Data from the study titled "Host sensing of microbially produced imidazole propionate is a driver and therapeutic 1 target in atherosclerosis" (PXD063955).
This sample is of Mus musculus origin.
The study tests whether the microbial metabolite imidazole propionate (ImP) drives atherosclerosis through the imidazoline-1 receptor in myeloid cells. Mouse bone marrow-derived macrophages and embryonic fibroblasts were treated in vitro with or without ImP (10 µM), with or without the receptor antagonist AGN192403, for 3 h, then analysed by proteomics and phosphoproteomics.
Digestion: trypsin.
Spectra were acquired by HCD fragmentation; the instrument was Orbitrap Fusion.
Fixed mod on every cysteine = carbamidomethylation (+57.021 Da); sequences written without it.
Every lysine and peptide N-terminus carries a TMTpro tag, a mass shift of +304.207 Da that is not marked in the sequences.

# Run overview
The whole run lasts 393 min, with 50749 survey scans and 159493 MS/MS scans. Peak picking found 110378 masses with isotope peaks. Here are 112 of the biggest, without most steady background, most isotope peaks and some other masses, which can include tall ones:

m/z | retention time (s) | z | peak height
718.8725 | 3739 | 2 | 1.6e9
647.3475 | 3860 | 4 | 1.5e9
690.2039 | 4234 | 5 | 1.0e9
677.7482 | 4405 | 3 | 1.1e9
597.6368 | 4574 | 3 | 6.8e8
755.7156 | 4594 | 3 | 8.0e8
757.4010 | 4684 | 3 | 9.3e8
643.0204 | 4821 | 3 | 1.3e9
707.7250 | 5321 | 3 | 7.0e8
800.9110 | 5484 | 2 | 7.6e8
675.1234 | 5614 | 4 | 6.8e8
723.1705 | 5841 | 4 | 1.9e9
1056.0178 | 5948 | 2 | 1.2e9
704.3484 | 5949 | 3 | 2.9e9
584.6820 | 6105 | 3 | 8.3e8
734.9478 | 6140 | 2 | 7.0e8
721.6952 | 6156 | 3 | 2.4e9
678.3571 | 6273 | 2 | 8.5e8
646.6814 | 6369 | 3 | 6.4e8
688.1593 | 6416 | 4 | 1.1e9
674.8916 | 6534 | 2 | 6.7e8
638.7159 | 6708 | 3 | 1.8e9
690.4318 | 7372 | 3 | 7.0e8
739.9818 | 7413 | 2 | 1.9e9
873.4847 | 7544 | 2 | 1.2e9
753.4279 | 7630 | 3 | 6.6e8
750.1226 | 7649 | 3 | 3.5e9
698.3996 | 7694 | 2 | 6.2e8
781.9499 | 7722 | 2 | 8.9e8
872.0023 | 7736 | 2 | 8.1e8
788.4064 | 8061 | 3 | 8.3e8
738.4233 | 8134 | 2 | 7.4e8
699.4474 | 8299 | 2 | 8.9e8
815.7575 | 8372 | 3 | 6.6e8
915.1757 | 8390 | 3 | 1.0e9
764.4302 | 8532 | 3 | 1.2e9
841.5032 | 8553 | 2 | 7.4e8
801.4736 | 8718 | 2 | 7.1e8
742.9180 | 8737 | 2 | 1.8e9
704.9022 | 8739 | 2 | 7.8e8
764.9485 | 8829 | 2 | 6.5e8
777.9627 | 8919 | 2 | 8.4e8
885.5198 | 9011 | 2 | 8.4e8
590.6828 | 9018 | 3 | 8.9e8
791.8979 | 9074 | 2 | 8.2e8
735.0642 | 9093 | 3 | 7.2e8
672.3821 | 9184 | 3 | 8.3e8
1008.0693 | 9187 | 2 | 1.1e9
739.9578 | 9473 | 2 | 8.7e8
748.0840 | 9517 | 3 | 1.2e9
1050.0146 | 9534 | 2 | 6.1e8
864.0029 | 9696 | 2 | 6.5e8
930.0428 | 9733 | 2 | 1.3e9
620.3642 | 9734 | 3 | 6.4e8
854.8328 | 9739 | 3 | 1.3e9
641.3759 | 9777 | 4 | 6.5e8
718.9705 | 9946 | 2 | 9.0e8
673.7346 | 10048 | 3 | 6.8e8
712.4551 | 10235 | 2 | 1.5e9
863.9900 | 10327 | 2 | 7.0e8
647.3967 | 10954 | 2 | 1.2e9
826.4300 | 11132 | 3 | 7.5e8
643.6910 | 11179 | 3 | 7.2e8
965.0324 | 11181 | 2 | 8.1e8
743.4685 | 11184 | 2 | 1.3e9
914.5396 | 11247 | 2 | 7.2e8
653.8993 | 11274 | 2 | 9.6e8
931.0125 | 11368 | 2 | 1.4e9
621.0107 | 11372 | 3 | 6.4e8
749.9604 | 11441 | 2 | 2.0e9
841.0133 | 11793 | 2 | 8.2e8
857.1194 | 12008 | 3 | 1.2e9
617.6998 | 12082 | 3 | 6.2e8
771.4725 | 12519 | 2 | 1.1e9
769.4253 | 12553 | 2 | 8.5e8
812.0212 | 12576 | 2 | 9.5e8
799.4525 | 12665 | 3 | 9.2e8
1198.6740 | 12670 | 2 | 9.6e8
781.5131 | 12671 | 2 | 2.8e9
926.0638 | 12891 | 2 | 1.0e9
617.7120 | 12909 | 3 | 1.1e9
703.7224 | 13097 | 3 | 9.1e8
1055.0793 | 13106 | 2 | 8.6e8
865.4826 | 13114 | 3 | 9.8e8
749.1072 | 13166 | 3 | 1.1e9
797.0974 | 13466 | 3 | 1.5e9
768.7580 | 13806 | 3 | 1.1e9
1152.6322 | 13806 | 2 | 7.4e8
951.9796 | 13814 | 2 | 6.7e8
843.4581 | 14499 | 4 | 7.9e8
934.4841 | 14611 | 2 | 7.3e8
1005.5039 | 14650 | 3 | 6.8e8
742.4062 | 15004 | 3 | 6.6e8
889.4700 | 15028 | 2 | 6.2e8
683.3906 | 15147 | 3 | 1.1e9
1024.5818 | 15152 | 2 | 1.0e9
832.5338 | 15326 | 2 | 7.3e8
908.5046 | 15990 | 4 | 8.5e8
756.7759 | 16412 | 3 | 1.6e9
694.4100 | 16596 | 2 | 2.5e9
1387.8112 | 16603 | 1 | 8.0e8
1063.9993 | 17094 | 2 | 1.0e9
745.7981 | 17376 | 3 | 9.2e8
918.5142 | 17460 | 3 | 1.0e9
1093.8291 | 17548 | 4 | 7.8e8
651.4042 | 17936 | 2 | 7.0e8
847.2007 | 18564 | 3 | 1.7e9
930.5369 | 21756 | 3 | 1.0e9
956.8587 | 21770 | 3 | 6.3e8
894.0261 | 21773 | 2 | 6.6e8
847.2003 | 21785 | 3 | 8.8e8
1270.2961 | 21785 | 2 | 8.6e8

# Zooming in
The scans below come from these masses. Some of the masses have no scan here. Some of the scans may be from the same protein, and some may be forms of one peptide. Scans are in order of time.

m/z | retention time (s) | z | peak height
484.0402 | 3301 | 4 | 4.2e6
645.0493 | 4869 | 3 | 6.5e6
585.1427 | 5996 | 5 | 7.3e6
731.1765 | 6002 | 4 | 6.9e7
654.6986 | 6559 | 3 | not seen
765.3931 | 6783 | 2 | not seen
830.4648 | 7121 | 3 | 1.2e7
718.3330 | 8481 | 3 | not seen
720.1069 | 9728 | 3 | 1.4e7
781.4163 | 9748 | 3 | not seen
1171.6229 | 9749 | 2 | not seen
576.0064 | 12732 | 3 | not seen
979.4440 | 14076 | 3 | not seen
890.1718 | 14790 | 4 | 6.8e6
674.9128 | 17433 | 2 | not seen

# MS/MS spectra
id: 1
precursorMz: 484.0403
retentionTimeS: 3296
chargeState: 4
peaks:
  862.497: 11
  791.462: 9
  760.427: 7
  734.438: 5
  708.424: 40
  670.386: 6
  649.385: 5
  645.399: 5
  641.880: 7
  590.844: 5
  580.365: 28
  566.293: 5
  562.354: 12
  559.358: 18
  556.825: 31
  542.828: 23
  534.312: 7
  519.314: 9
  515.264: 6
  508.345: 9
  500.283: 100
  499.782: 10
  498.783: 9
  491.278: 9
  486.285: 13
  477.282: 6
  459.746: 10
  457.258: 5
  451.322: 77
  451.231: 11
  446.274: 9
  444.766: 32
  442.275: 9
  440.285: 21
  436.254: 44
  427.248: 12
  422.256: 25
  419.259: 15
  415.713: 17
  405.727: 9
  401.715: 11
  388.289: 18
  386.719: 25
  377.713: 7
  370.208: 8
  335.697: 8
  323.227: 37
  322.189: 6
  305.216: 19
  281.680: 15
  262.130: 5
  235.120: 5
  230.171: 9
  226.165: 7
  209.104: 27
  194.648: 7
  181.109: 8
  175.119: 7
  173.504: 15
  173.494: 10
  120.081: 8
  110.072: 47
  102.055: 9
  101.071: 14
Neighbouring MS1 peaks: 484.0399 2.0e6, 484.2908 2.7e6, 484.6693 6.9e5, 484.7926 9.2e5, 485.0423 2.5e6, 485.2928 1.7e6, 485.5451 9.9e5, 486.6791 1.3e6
Peptide call: HAASTVQILGAEK
Confidence in the match: 99%
Protein: Nucleolar protein 58 (Nop58, Q6DFW4)
What each peak is: 451.322 y1 | 226.165 y1++ | 580.365 y2 | 708.424 y4 | 442.275 b1 | 386.719 b5++ | 436.254 b6++ | 500.283 b7++ | 556.825 b8++ | 641.880 b10++ | 562.354 y2-H2O | 281.680 y2-H2O++ | 377.713 b5-H2O++ | 427.248 b6-H2O++ | 491.278 b7-H2O++ | 101.071 imm(Q) | 102.055 imm(E) | 110.072 imm(H) | 305.216 intact tag

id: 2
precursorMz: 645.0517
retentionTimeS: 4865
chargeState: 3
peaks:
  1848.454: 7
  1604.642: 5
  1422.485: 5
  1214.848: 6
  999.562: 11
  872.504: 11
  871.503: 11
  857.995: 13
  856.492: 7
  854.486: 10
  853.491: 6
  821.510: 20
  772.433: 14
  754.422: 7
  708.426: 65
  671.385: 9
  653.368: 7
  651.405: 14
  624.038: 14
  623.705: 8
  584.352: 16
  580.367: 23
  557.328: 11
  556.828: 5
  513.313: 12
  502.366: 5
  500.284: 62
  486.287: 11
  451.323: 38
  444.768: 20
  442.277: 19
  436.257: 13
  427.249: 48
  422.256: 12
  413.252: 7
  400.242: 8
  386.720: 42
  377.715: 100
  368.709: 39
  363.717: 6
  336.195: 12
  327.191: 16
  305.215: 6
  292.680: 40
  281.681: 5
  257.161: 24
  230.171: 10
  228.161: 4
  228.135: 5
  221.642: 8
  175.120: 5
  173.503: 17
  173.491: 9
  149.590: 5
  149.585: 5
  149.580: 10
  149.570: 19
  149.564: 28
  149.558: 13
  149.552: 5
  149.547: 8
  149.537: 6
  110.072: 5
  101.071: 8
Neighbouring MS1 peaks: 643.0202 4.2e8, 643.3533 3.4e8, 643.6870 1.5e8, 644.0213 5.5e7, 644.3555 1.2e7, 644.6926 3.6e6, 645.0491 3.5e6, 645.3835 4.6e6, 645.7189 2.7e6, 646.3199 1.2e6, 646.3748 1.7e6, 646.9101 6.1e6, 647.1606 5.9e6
Same neutral mass as scan 1, in a different charge state, but 26 min later. Shared peaks include scan 1's b1, b5++, b6++, b7++, b8++, y1, y2 and y4.
Peptide call: HAASTVQILGAEK
Confidence in the match: 99%
Protein: Nucleolar protein 58 (Nop58, Q6DFW4)
What each peak is: 451.323 y1 | 580.367 y2 | 651.405 y3 | 708.426 y4 | 821.510 y5 | 442.277 b1 | 221.642 b1++ | 513.313 b2 | 257.161 b2++ | 584.352 b3 | 292.680 b3++ | 671.385 b4 | 336.195 b4++ | 772.433 b5 | 386.720 b5++ | 871.503 b6 | 436.257 b6++ | 999.562 b7 | 500.284 b7++ | 556.828 b8++ | 281.681 y2-H2O++ | 653.368 b4-H2O | 327.191 b4-H2O++ | 754.422 b5-H2O | 377.715 b5-H2O++ | 853.491 b6-H2O | 427.249 b6-H2O++ | 228.135 VQ internal | 101.071 imm(Q) | 110.072 imm(H) | 305.215 intact tag | 872.504 b6 isotope

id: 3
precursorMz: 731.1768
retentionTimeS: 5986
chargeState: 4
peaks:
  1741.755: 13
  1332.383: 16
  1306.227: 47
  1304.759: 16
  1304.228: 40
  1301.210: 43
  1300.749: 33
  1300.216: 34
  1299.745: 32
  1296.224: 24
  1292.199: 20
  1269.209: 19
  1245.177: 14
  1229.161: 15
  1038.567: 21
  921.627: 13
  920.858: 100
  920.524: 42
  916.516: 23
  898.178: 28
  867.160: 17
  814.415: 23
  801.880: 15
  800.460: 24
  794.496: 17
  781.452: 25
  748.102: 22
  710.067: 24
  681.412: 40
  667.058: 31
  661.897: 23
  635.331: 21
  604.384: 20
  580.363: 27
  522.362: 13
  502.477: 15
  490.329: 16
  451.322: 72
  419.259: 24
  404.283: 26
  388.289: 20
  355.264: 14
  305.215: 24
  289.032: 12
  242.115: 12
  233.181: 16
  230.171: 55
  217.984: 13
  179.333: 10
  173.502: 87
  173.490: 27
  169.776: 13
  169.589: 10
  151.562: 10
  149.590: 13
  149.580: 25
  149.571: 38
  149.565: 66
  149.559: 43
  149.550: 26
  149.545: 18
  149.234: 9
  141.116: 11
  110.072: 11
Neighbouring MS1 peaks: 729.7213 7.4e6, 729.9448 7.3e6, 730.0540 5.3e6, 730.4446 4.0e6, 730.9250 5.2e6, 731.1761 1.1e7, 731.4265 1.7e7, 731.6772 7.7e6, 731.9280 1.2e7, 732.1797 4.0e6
Peptide call: KIEEVDKEDEITEK
Confidence in the match: 99%
Protein: Nucleolar protein 58 (Nop58, Q6DFW4)
What each peak is: 451.322 y1 | 580.363 y2 | 681.412 y3 | 794.496 y4 | 1038.567 y6 | 800.460 y8++ | 490.329 b3++ | 604.384 b5++ | 661.897 b6++ | 667.058 b9+++ | 710.067 b10+++ | 781.452 b12+++ | 305.215 intact tag

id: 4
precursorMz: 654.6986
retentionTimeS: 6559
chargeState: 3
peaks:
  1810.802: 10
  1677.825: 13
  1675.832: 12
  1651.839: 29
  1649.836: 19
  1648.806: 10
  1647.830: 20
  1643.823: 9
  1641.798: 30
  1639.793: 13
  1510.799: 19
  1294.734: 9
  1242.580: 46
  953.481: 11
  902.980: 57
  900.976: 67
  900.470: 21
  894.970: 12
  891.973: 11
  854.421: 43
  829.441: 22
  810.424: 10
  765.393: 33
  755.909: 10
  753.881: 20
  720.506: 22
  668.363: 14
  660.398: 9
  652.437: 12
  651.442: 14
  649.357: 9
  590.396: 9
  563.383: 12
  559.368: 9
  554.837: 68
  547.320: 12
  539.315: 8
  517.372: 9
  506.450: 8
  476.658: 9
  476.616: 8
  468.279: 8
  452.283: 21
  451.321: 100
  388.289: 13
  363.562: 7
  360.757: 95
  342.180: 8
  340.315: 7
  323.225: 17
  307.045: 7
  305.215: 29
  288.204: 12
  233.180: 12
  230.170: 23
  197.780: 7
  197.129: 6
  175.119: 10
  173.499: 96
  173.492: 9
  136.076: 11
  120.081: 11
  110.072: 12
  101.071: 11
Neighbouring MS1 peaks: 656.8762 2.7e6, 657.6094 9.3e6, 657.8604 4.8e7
Peptide call: FSEADVSSDLRK
Confidence in the match: 99%
Protein: Histone PARylation factor 1 (Hpf1, Q8CFE2)
What each peak is: 451.321 y1 | 720.506 y3 | 360.757 y3++ | 554.837 y7++ | 1294.734 y9 | 1510.799 y11 | 755.909 y11++ | 452.283 b1 | 539.315 b2 | 668.363 b3 | 854.421 b5 | 1242.580 b9 | 590.396 y2-NH3 | 120.081 imm(F) | 305.215 intact tag

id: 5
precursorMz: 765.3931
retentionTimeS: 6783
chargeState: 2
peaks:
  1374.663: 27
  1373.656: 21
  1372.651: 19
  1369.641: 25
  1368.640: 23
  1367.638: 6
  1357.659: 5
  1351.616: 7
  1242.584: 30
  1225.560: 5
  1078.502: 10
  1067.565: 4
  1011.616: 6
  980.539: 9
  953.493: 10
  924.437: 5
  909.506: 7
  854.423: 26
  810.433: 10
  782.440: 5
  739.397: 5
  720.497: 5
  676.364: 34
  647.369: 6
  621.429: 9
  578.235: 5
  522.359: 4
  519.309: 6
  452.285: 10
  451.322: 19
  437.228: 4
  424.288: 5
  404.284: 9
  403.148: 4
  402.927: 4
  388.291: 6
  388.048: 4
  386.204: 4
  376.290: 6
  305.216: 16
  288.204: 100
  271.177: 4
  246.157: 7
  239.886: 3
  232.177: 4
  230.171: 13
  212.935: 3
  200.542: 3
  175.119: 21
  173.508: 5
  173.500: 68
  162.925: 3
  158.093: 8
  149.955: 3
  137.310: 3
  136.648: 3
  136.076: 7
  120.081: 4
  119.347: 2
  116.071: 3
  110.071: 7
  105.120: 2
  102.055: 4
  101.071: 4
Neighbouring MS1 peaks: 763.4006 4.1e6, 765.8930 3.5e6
Against scan 4, the neutral mass is about 432.30 Da lighter. The peaks in common include that scan's b1, b5 and b9. Shifted by that mass: scan 4's y3 to 288.204 (y2 here), y11 to 1078.502 (y10 here).
Peptide call: FSEADVSSDLR
Confidence in the match: 99%
Protein: Histone PARylation factor 1 (Hpf1, Q8CFE2)
What each peak is: 175.119 y1 | 288.204 y2 | 676.364 y6 | 1078.502 y10 | 452.285 b1 | 739.397 b4 | 854.423 b5 | 953.493 b6 | 1242.584 b9 | 158.093 y1-NH3 | 271.177 y2-NH3 | 386.204 y3-NH3 | 424.288 a1 | 403.148 SEAD internal | 102.055 imm(E) | 120.081 imm(F) | 305.216 intact tag

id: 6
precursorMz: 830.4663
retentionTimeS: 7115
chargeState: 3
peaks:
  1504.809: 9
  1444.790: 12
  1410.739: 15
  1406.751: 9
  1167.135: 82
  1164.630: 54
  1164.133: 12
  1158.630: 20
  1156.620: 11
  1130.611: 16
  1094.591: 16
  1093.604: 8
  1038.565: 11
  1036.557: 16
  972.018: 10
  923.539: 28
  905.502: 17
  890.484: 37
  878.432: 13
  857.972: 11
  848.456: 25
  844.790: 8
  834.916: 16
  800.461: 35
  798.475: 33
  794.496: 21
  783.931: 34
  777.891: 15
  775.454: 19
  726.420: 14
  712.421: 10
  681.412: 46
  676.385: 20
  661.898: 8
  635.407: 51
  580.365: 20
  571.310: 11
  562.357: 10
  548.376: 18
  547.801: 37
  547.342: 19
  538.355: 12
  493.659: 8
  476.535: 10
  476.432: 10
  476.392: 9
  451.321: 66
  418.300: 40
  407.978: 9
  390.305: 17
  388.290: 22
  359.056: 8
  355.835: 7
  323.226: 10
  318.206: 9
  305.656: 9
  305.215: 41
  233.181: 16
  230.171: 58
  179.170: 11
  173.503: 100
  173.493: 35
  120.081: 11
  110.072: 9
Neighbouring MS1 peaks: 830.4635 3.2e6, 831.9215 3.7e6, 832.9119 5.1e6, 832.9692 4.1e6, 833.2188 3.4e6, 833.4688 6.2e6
Relative to scan 3, the neutral mass is about 432.30 Da lighter. Shared peaks include scan 3's y1, y2, y3, y4, y6 and y8++.
Peptide call: IEEVDKEDEITEK
Confidence in the match: 99%
Protein: Nucleolar protein 58 (Nop58, Q6DFW4)
What each peak is: 451.321 y1 | 580.365 y2 | 681.412 y3 | 794.496 y4 | 923.539 y5 | 1038.565 y6 | 800.461 y8++ | 857.972 y9++ | 1036.557 y12++ | 418.300 b1 | 547.342 b2 | 676.385 b3 | 775.454 b4 | 890.484 b5 | 661.898 b6++ | 726.420 b7++ | 783.931 b8++ | 848.456 b9++ | 562.357 y2-H2O | 390.305 a1 | 305.215 intact tag

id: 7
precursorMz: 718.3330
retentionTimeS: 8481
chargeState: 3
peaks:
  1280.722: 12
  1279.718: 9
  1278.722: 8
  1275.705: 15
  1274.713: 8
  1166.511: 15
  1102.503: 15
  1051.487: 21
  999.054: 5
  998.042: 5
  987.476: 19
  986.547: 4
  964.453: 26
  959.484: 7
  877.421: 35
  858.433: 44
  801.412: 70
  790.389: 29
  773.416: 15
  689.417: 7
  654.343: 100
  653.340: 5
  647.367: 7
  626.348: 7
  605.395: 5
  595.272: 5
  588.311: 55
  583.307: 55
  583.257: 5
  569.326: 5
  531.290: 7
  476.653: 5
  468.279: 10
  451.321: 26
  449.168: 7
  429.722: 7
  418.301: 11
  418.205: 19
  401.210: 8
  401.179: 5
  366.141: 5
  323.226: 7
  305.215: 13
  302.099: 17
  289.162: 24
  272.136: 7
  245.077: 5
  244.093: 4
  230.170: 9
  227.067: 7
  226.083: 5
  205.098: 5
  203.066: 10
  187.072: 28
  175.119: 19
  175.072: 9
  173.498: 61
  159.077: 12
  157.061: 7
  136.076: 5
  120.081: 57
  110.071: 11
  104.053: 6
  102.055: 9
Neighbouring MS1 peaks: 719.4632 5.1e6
Peptide call: YDAFGEDSSSAMGIENR
Confidence in the match: 99%
Protein: Nucleolar protein 58 (Nop58, Q6DFW4)
What each peak is: 175.119 y1 | 289.162 y2 | 418.205 y3 | 531.290 y4 | 588.311 y5 | 790.389 y7 | 877.421 y8 | 964.453 y9 | 1051.487 y10 | 1166.511 y11 | 468.279 b1 | 583.307 b2 | 654.343 b3 | 801.412 b4 | 858.433 b5 | 987.476 b6 | 1102.503 b7 | 272.136 y2-NH3 | 401.179 y3-NH3 | 626.348 a3 | 773.416 a4 | 959.484 a6 | 157.061 SS-H2O internal | 159.077 SA internal | 175.072 SS internal | 187.072 DA internal | 203.066 DS internal | 205.098 FG internal | 226.083 EN-H2O internal | 227.067 ED-H2O internal | 244.093 EN internal | 245.077 ED internal | 302.099 GED internal | 449.168 FGED internal | 102.055 imm(E) | 104.053 imm(M) | 120.081 imm(F) | 136.076 imm(Y) | 305.215 intact tag

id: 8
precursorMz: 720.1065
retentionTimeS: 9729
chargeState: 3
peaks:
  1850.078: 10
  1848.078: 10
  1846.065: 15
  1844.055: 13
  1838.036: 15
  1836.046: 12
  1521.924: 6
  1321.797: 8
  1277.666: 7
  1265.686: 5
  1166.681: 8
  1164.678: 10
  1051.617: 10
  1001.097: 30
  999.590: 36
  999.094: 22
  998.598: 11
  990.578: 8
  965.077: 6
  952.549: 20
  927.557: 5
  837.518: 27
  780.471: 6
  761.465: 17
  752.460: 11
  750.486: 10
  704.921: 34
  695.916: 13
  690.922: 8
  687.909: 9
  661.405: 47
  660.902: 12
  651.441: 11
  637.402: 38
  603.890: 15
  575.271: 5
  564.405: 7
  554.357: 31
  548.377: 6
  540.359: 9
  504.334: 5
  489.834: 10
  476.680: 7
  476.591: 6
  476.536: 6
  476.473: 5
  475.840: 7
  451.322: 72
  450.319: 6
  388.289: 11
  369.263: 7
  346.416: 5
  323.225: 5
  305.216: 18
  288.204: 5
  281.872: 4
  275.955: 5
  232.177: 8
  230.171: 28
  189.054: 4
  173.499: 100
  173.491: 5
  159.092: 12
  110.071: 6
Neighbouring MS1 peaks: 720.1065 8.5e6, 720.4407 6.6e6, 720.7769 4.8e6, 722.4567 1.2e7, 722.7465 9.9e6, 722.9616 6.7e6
Peptide call: KLQEVDSLWK
Confidence in the match: 99%
Protein: Nucleolar protein 58 (Nop58, Q6DFW4)
What each peak is: 451.322 y1 | 637.402 y2 | 750.486 y3 | 837.518 y4 | 952.549 y5 | 1051.617 y6 | 369.263 b1++ | 489.834 b3++ | 554.357 b4++ | 603.890 b5++ | 1321.797 b6 | 661.405 b6++ | 704.921 b7++ | 1521.924 b8 | 761.465 b8++ | 695.916 b7-H2O++ | 752.460 b8-H2O++ | 159.092 imm(W) | 305.216 intact tag

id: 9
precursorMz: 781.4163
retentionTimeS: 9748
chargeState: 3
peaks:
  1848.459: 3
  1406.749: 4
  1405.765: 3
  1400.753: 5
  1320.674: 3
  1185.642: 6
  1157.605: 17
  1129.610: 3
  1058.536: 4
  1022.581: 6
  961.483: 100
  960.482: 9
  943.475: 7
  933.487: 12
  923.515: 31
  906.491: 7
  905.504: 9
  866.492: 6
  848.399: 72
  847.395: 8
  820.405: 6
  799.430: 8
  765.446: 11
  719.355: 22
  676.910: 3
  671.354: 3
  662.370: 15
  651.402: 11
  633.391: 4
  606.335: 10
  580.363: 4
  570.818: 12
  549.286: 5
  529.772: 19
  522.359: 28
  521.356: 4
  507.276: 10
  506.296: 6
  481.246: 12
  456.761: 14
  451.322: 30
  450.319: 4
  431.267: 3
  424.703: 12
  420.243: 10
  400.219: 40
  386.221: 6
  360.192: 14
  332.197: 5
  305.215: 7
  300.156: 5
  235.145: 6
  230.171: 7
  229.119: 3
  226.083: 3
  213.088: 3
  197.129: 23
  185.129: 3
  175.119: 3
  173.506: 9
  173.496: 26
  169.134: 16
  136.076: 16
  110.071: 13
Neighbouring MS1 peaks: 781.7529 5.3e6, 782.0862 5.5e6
Peptide call: DSPDELPVYVGTNEAK
Confidence in the match: 99%
Protein: Histone PARylation factor 1 (Hpf1, Q8CFE2)
What each peak is: 451.322 y1 | 522.359 y2 | 651.402 y3 | 765.446 y4 | 866.492 y5 | 923.515 y6 | 1022.581 y7 | 1185.642 y8 | 420.243 b1 | 507.276 b2 | 719.355 b4 | 848.399 b5 | 961.483 b6 | 1058.536 b7 | 1157.605 b8 | 1320.674 b9 | 633.391 y3-H2O | 905.504 y6-H2O | 906.491 y6-NH3 | 943.475 b6-H2O | 820.405 a5 | 933.487 a6 | 1129.610 a8 | 169.134 PV-CO internal | 197.129 PV internal | 213.088 PD internal | 360.192 PVY internal | 136.076 imm(Y) | 305.215 intact tag

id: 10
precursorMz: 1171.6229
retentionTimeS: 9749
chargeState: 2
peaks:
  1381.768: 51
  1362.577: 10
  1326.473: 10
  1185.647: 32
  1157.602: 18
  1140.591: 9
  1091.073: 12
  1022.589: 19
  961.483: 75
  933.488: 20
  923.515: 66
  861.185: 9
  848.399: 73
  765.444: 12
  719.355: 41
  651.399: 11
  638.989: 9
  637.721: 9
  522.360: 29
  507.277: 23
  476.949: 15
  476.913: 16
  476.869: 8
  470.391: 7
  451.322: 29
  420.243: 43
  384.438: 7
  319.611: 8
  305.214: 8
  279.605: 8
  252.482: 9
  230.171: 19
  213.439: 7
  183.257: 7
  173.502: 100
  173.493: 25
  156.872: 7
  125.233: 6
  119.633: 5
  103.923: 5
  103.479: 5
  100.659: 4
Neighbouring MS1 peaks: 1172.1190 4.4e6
Same neutral mass as scan 9, at another charge and at about the same time. Shared peaks include that scan's b8, y1, y2, y3, y4, y6, y7 and y8.
Peptide call: DSPDELPVYVGTNEAK
Confidence in the match: 99%
Protein: Histone PARylation factor 1 (Hpf1, Q8CFE2)
What each peak is: 451.322 y1 | 522.360 y2 | 651.399 y3 | 765.444 y4 | 923.515 y6 | 1022.589 y7 | 1185.647 y8 | 1381.768 y10 | 420.243 b1 | 507.277 b2 | 719.355 b4 | 848.399 b5 | 961.483 b6 | 1157.602 b8 | 933.488 a6 | 305.214 intact tag

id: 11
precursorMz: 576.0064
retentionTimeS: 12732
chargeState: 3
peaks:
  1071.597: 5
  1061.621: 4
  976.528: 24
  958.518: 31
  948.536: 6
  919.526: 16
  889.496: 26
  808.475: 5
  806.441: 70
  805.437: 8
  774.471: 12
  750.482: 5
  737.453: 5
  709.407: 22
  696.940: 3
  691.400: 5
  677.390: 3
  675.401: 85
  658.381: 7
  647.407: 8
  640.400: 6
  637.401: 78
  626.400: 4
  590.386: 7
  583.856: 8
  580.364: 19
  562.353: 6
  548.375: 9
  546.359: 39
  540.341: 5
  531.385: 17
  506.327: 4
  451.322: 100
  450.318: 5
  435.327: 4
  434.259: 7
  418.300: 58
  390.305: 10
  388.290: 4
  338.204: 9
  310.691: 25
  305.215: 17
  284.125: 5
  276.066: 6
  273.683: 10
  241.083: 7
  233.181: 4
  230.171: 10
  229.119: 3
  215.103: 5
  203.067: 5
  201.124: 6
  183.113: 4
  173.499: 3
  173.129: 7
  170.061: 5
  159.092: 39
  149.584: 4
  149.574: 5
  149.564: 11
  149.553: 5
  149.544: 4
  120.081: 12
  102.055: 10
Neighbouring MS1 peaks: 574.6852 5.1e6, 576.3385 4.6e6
Relative to scan 8, this peptide measures about 432.30 Da lighter. Shared peaks include that scan's y1, y2 and y3. Moved by the same mass: scan 8's b6 to 889.496 (b5 here).
Peptide call: LQEVDSLWK
Confidence in the match: 99%
Protein: Nucleolar protein 58 (Nop58, Q6DFW4)
What each peak is: 451.322 y1 | 637.401 y2 | 750.482 y3 | 418.300 b1 | 546.359 b2 | 675.401 b3 | 774.471 b4 | 889.496 b5 | 976.528 b6 | 310.691 y2-NH3++ | 658.381 b3-NH3 | 958.518 b6-H2O | 1071.597 b7-H2O | 390.305 a1 | 647.407 a3 | 948.536 a6 | 173.129 SL-CO internal | 183.113 SL-H2O internal | 201.124 SL internal | 203.067 DS internal | 215.103 VD internal | 229.119 EV internal | 102.055 imm(E) | 159.092 imm(W) | 305.215 intact tag

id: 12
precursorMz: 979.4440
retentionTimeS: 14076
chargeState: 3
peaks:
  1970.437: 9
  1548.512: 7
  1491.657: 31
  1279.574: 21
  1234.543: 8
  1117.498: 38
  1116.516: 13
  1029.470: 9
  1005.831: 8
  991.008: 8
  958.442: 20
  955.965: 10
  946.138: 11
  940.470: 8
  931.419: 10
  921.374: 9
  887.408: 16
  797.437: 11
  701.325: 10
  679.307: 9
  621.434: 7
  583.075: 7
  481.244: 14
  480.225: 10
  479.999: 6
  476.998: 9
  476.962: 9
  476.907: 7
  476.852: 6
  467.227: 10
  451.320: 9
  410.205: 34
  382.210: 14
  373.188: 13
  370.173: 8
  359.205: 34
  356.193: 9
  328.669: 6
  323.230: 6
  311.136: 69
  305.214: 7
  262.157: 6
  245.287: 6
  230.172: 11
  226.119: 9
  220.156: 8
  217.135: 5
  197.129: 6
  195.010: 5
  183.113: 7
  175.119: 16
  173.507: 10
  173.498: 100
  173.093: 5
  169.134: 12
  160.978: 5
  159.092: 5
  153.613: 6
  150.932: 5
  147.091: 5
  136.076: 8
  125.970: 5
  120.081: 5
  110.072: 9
Peptide call: no reliable match

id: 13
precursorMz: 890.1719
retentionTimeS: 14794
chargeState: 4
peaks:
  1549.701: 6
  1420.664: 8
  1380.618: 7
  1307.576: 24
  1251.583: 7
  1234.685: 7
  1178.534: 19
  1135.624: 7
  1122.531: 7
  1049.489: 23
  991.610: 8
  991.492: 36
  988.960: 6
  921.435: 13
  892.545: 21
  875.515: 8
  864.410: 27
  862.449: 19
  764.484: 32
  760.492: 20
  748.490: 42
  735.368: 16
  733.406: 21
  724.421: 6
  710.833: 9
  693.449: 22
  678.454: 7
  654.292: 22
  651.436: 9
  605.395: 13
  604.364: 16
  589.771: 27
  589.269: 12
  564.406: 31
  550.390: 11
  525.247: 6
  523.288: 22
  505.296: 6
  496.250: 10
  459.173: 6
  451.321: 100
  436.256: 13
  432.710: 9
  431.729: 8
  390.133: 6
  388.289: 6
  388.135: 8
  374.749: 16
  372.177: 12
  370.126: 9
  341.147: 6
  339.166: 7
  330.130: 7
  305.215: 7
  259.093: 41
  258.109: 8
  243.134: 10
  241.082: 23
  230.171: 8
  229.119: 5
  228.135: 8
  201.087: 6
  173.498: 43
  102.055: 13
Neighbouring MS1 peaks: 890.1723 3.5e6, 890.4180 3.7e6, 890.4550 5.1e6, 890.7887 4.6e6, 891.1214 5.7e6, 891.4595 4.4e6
Peptide call: AEVEEEMEEEEAEEEQVVEEEPTVK
Confidence in the match: 99%
Protein: Nucleolar protein 58 (Nop58, Q6DFW4)
What each peak is: 451.321 y1 | 550.390 y2 | 651.436 y3 | 748.490 y4 | 374.749 y4++ | 1135.624 y7 | 1234.685 y8 | 505.296 b2 | 604.364 b3 | 733.406 b4 | 862.449 b5 | 991.492 b6 | 1122.531 b7 | 1251.583 b8 | 1380.618 b9 | 330.130 EEA internal | 370.126 EEE-H2O internal | 388.135 EEE internal | 390.133 EEM internal | 459.173 EEEA internal | 102.055 imm(E) | 305.215 intact tag
Likely also present: MSPDEGQEELEEVQAELK, 3+, precursor 890.45. Ions: 523.288 b2 | 564.406 y2 | 693.449 y3 | 735.368 b4 | 764.484 y4 | 864.410 b5 | 892.545 y5 | 921.435 b6 | 991.610 y6 | 1049.489 b7 | 1178.534 b8 | 1307.576 b9 | 1420.664 b10 | 1549.701 b11

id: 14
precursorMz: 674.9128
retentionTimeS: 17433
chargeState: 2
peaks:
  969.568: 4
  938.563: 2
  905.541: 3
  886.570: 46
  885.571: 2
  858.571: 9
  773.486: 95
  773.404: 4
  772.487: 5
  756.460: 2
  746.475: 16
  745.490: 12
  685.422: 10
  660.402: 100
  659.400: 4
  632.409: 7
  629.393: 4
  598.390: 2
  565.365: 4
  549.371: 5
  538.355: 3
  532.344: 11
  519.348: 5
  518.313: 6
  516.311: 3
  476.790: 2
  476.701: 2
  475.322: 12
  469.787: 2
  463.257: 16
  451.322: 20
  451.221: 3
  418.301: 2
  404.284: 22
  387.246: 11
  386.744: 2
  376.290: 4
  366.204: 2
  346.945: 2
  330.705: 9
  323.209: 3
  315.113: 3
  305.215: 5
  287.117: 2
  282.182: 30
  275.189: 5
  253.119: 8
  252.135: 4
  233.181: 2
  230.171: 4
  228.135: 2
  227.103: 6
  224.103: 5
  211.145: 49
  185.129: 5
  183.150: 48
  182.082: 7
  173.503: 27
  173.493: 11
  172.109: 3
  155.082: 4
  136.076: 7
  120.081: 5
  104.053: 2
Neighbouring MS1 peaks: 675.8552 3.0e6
Peptide call: VAGQLLPLAY
Confidence in the match: 99%
Protein: Histone PARylation factor 1 (Hpf1, Q8CFE2)
What each peak is: 182.082 y1 | 253.119 y2 | 366.204 y3 | 463.257 y4 | 404.284 b1 | 475.322 b2 | 532.344 b3 | 660.402 b4 | 773.486 b5 | 886.570 b6 | 756.460 b5-NH3 | 376.290 a1 | 632.409 a4 | 745.490 a5 | 858.571 a6 | 183.150 LP-CO internal | 185.129 LA internal | 211.145 LP internal | 282.182 PLA internal | 136.076 imm(Y) | 305.215 intact tag

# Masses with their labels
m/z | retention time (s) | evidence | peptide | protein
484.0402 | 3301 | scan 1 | HAASTVQILGAEK | Nop58
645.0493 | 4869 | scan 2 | HAASTVQILGAEK | Nop58
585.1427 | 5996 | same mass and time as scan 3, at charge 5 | KIEEVDKEDEITEK | Nop58
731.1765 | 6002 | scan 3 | KIEEVDKEDEITEK | Nop58
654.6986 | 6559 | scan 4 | FSEADVSSDLRK | Hpf1
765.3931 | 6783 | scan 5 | FSEADVSSDLR | Hpf1
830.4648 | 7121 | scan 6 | IEEVDKEDEITEK | Nop58
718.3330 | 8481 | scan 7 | YDAFGEDSSSAMGIENR | Nop58
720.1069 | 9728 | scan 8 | KLQEVDSLWK | Nop58
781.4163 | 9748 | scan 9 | DSPDELPVYVGTNEAK | Hpf1
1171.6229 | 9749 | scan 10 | DSPDELPVYVGTNEAK | Hpf1
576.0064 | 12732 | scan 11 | LQEVDSLWK | Nop58
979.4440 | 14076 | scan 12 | no label | -
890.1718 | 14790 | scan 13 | AEVEEEMEEEEAEEEQVVEEEPTVK | Nop58
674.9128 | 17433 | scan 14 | VAGQLLPLAY | Hpf1

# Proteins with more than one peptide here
- Scans 1, 2, 3, 6, 7, 8, 11 and 13: 7 peptides of Nucleolar protein 58 (Nop58, Q6DFW4). These scans cover residues 21-30, 311-323, 372-388, 444-457 and 468-492 of its 536 residues.
- Scans 4, 5, 9, 10 and 14: 4 peptides of Histone PARylation factor 1 (Hpf1, Q8CFE2). These scans cover residues 28-39, 134-149 and 308-317 of its 346 residues.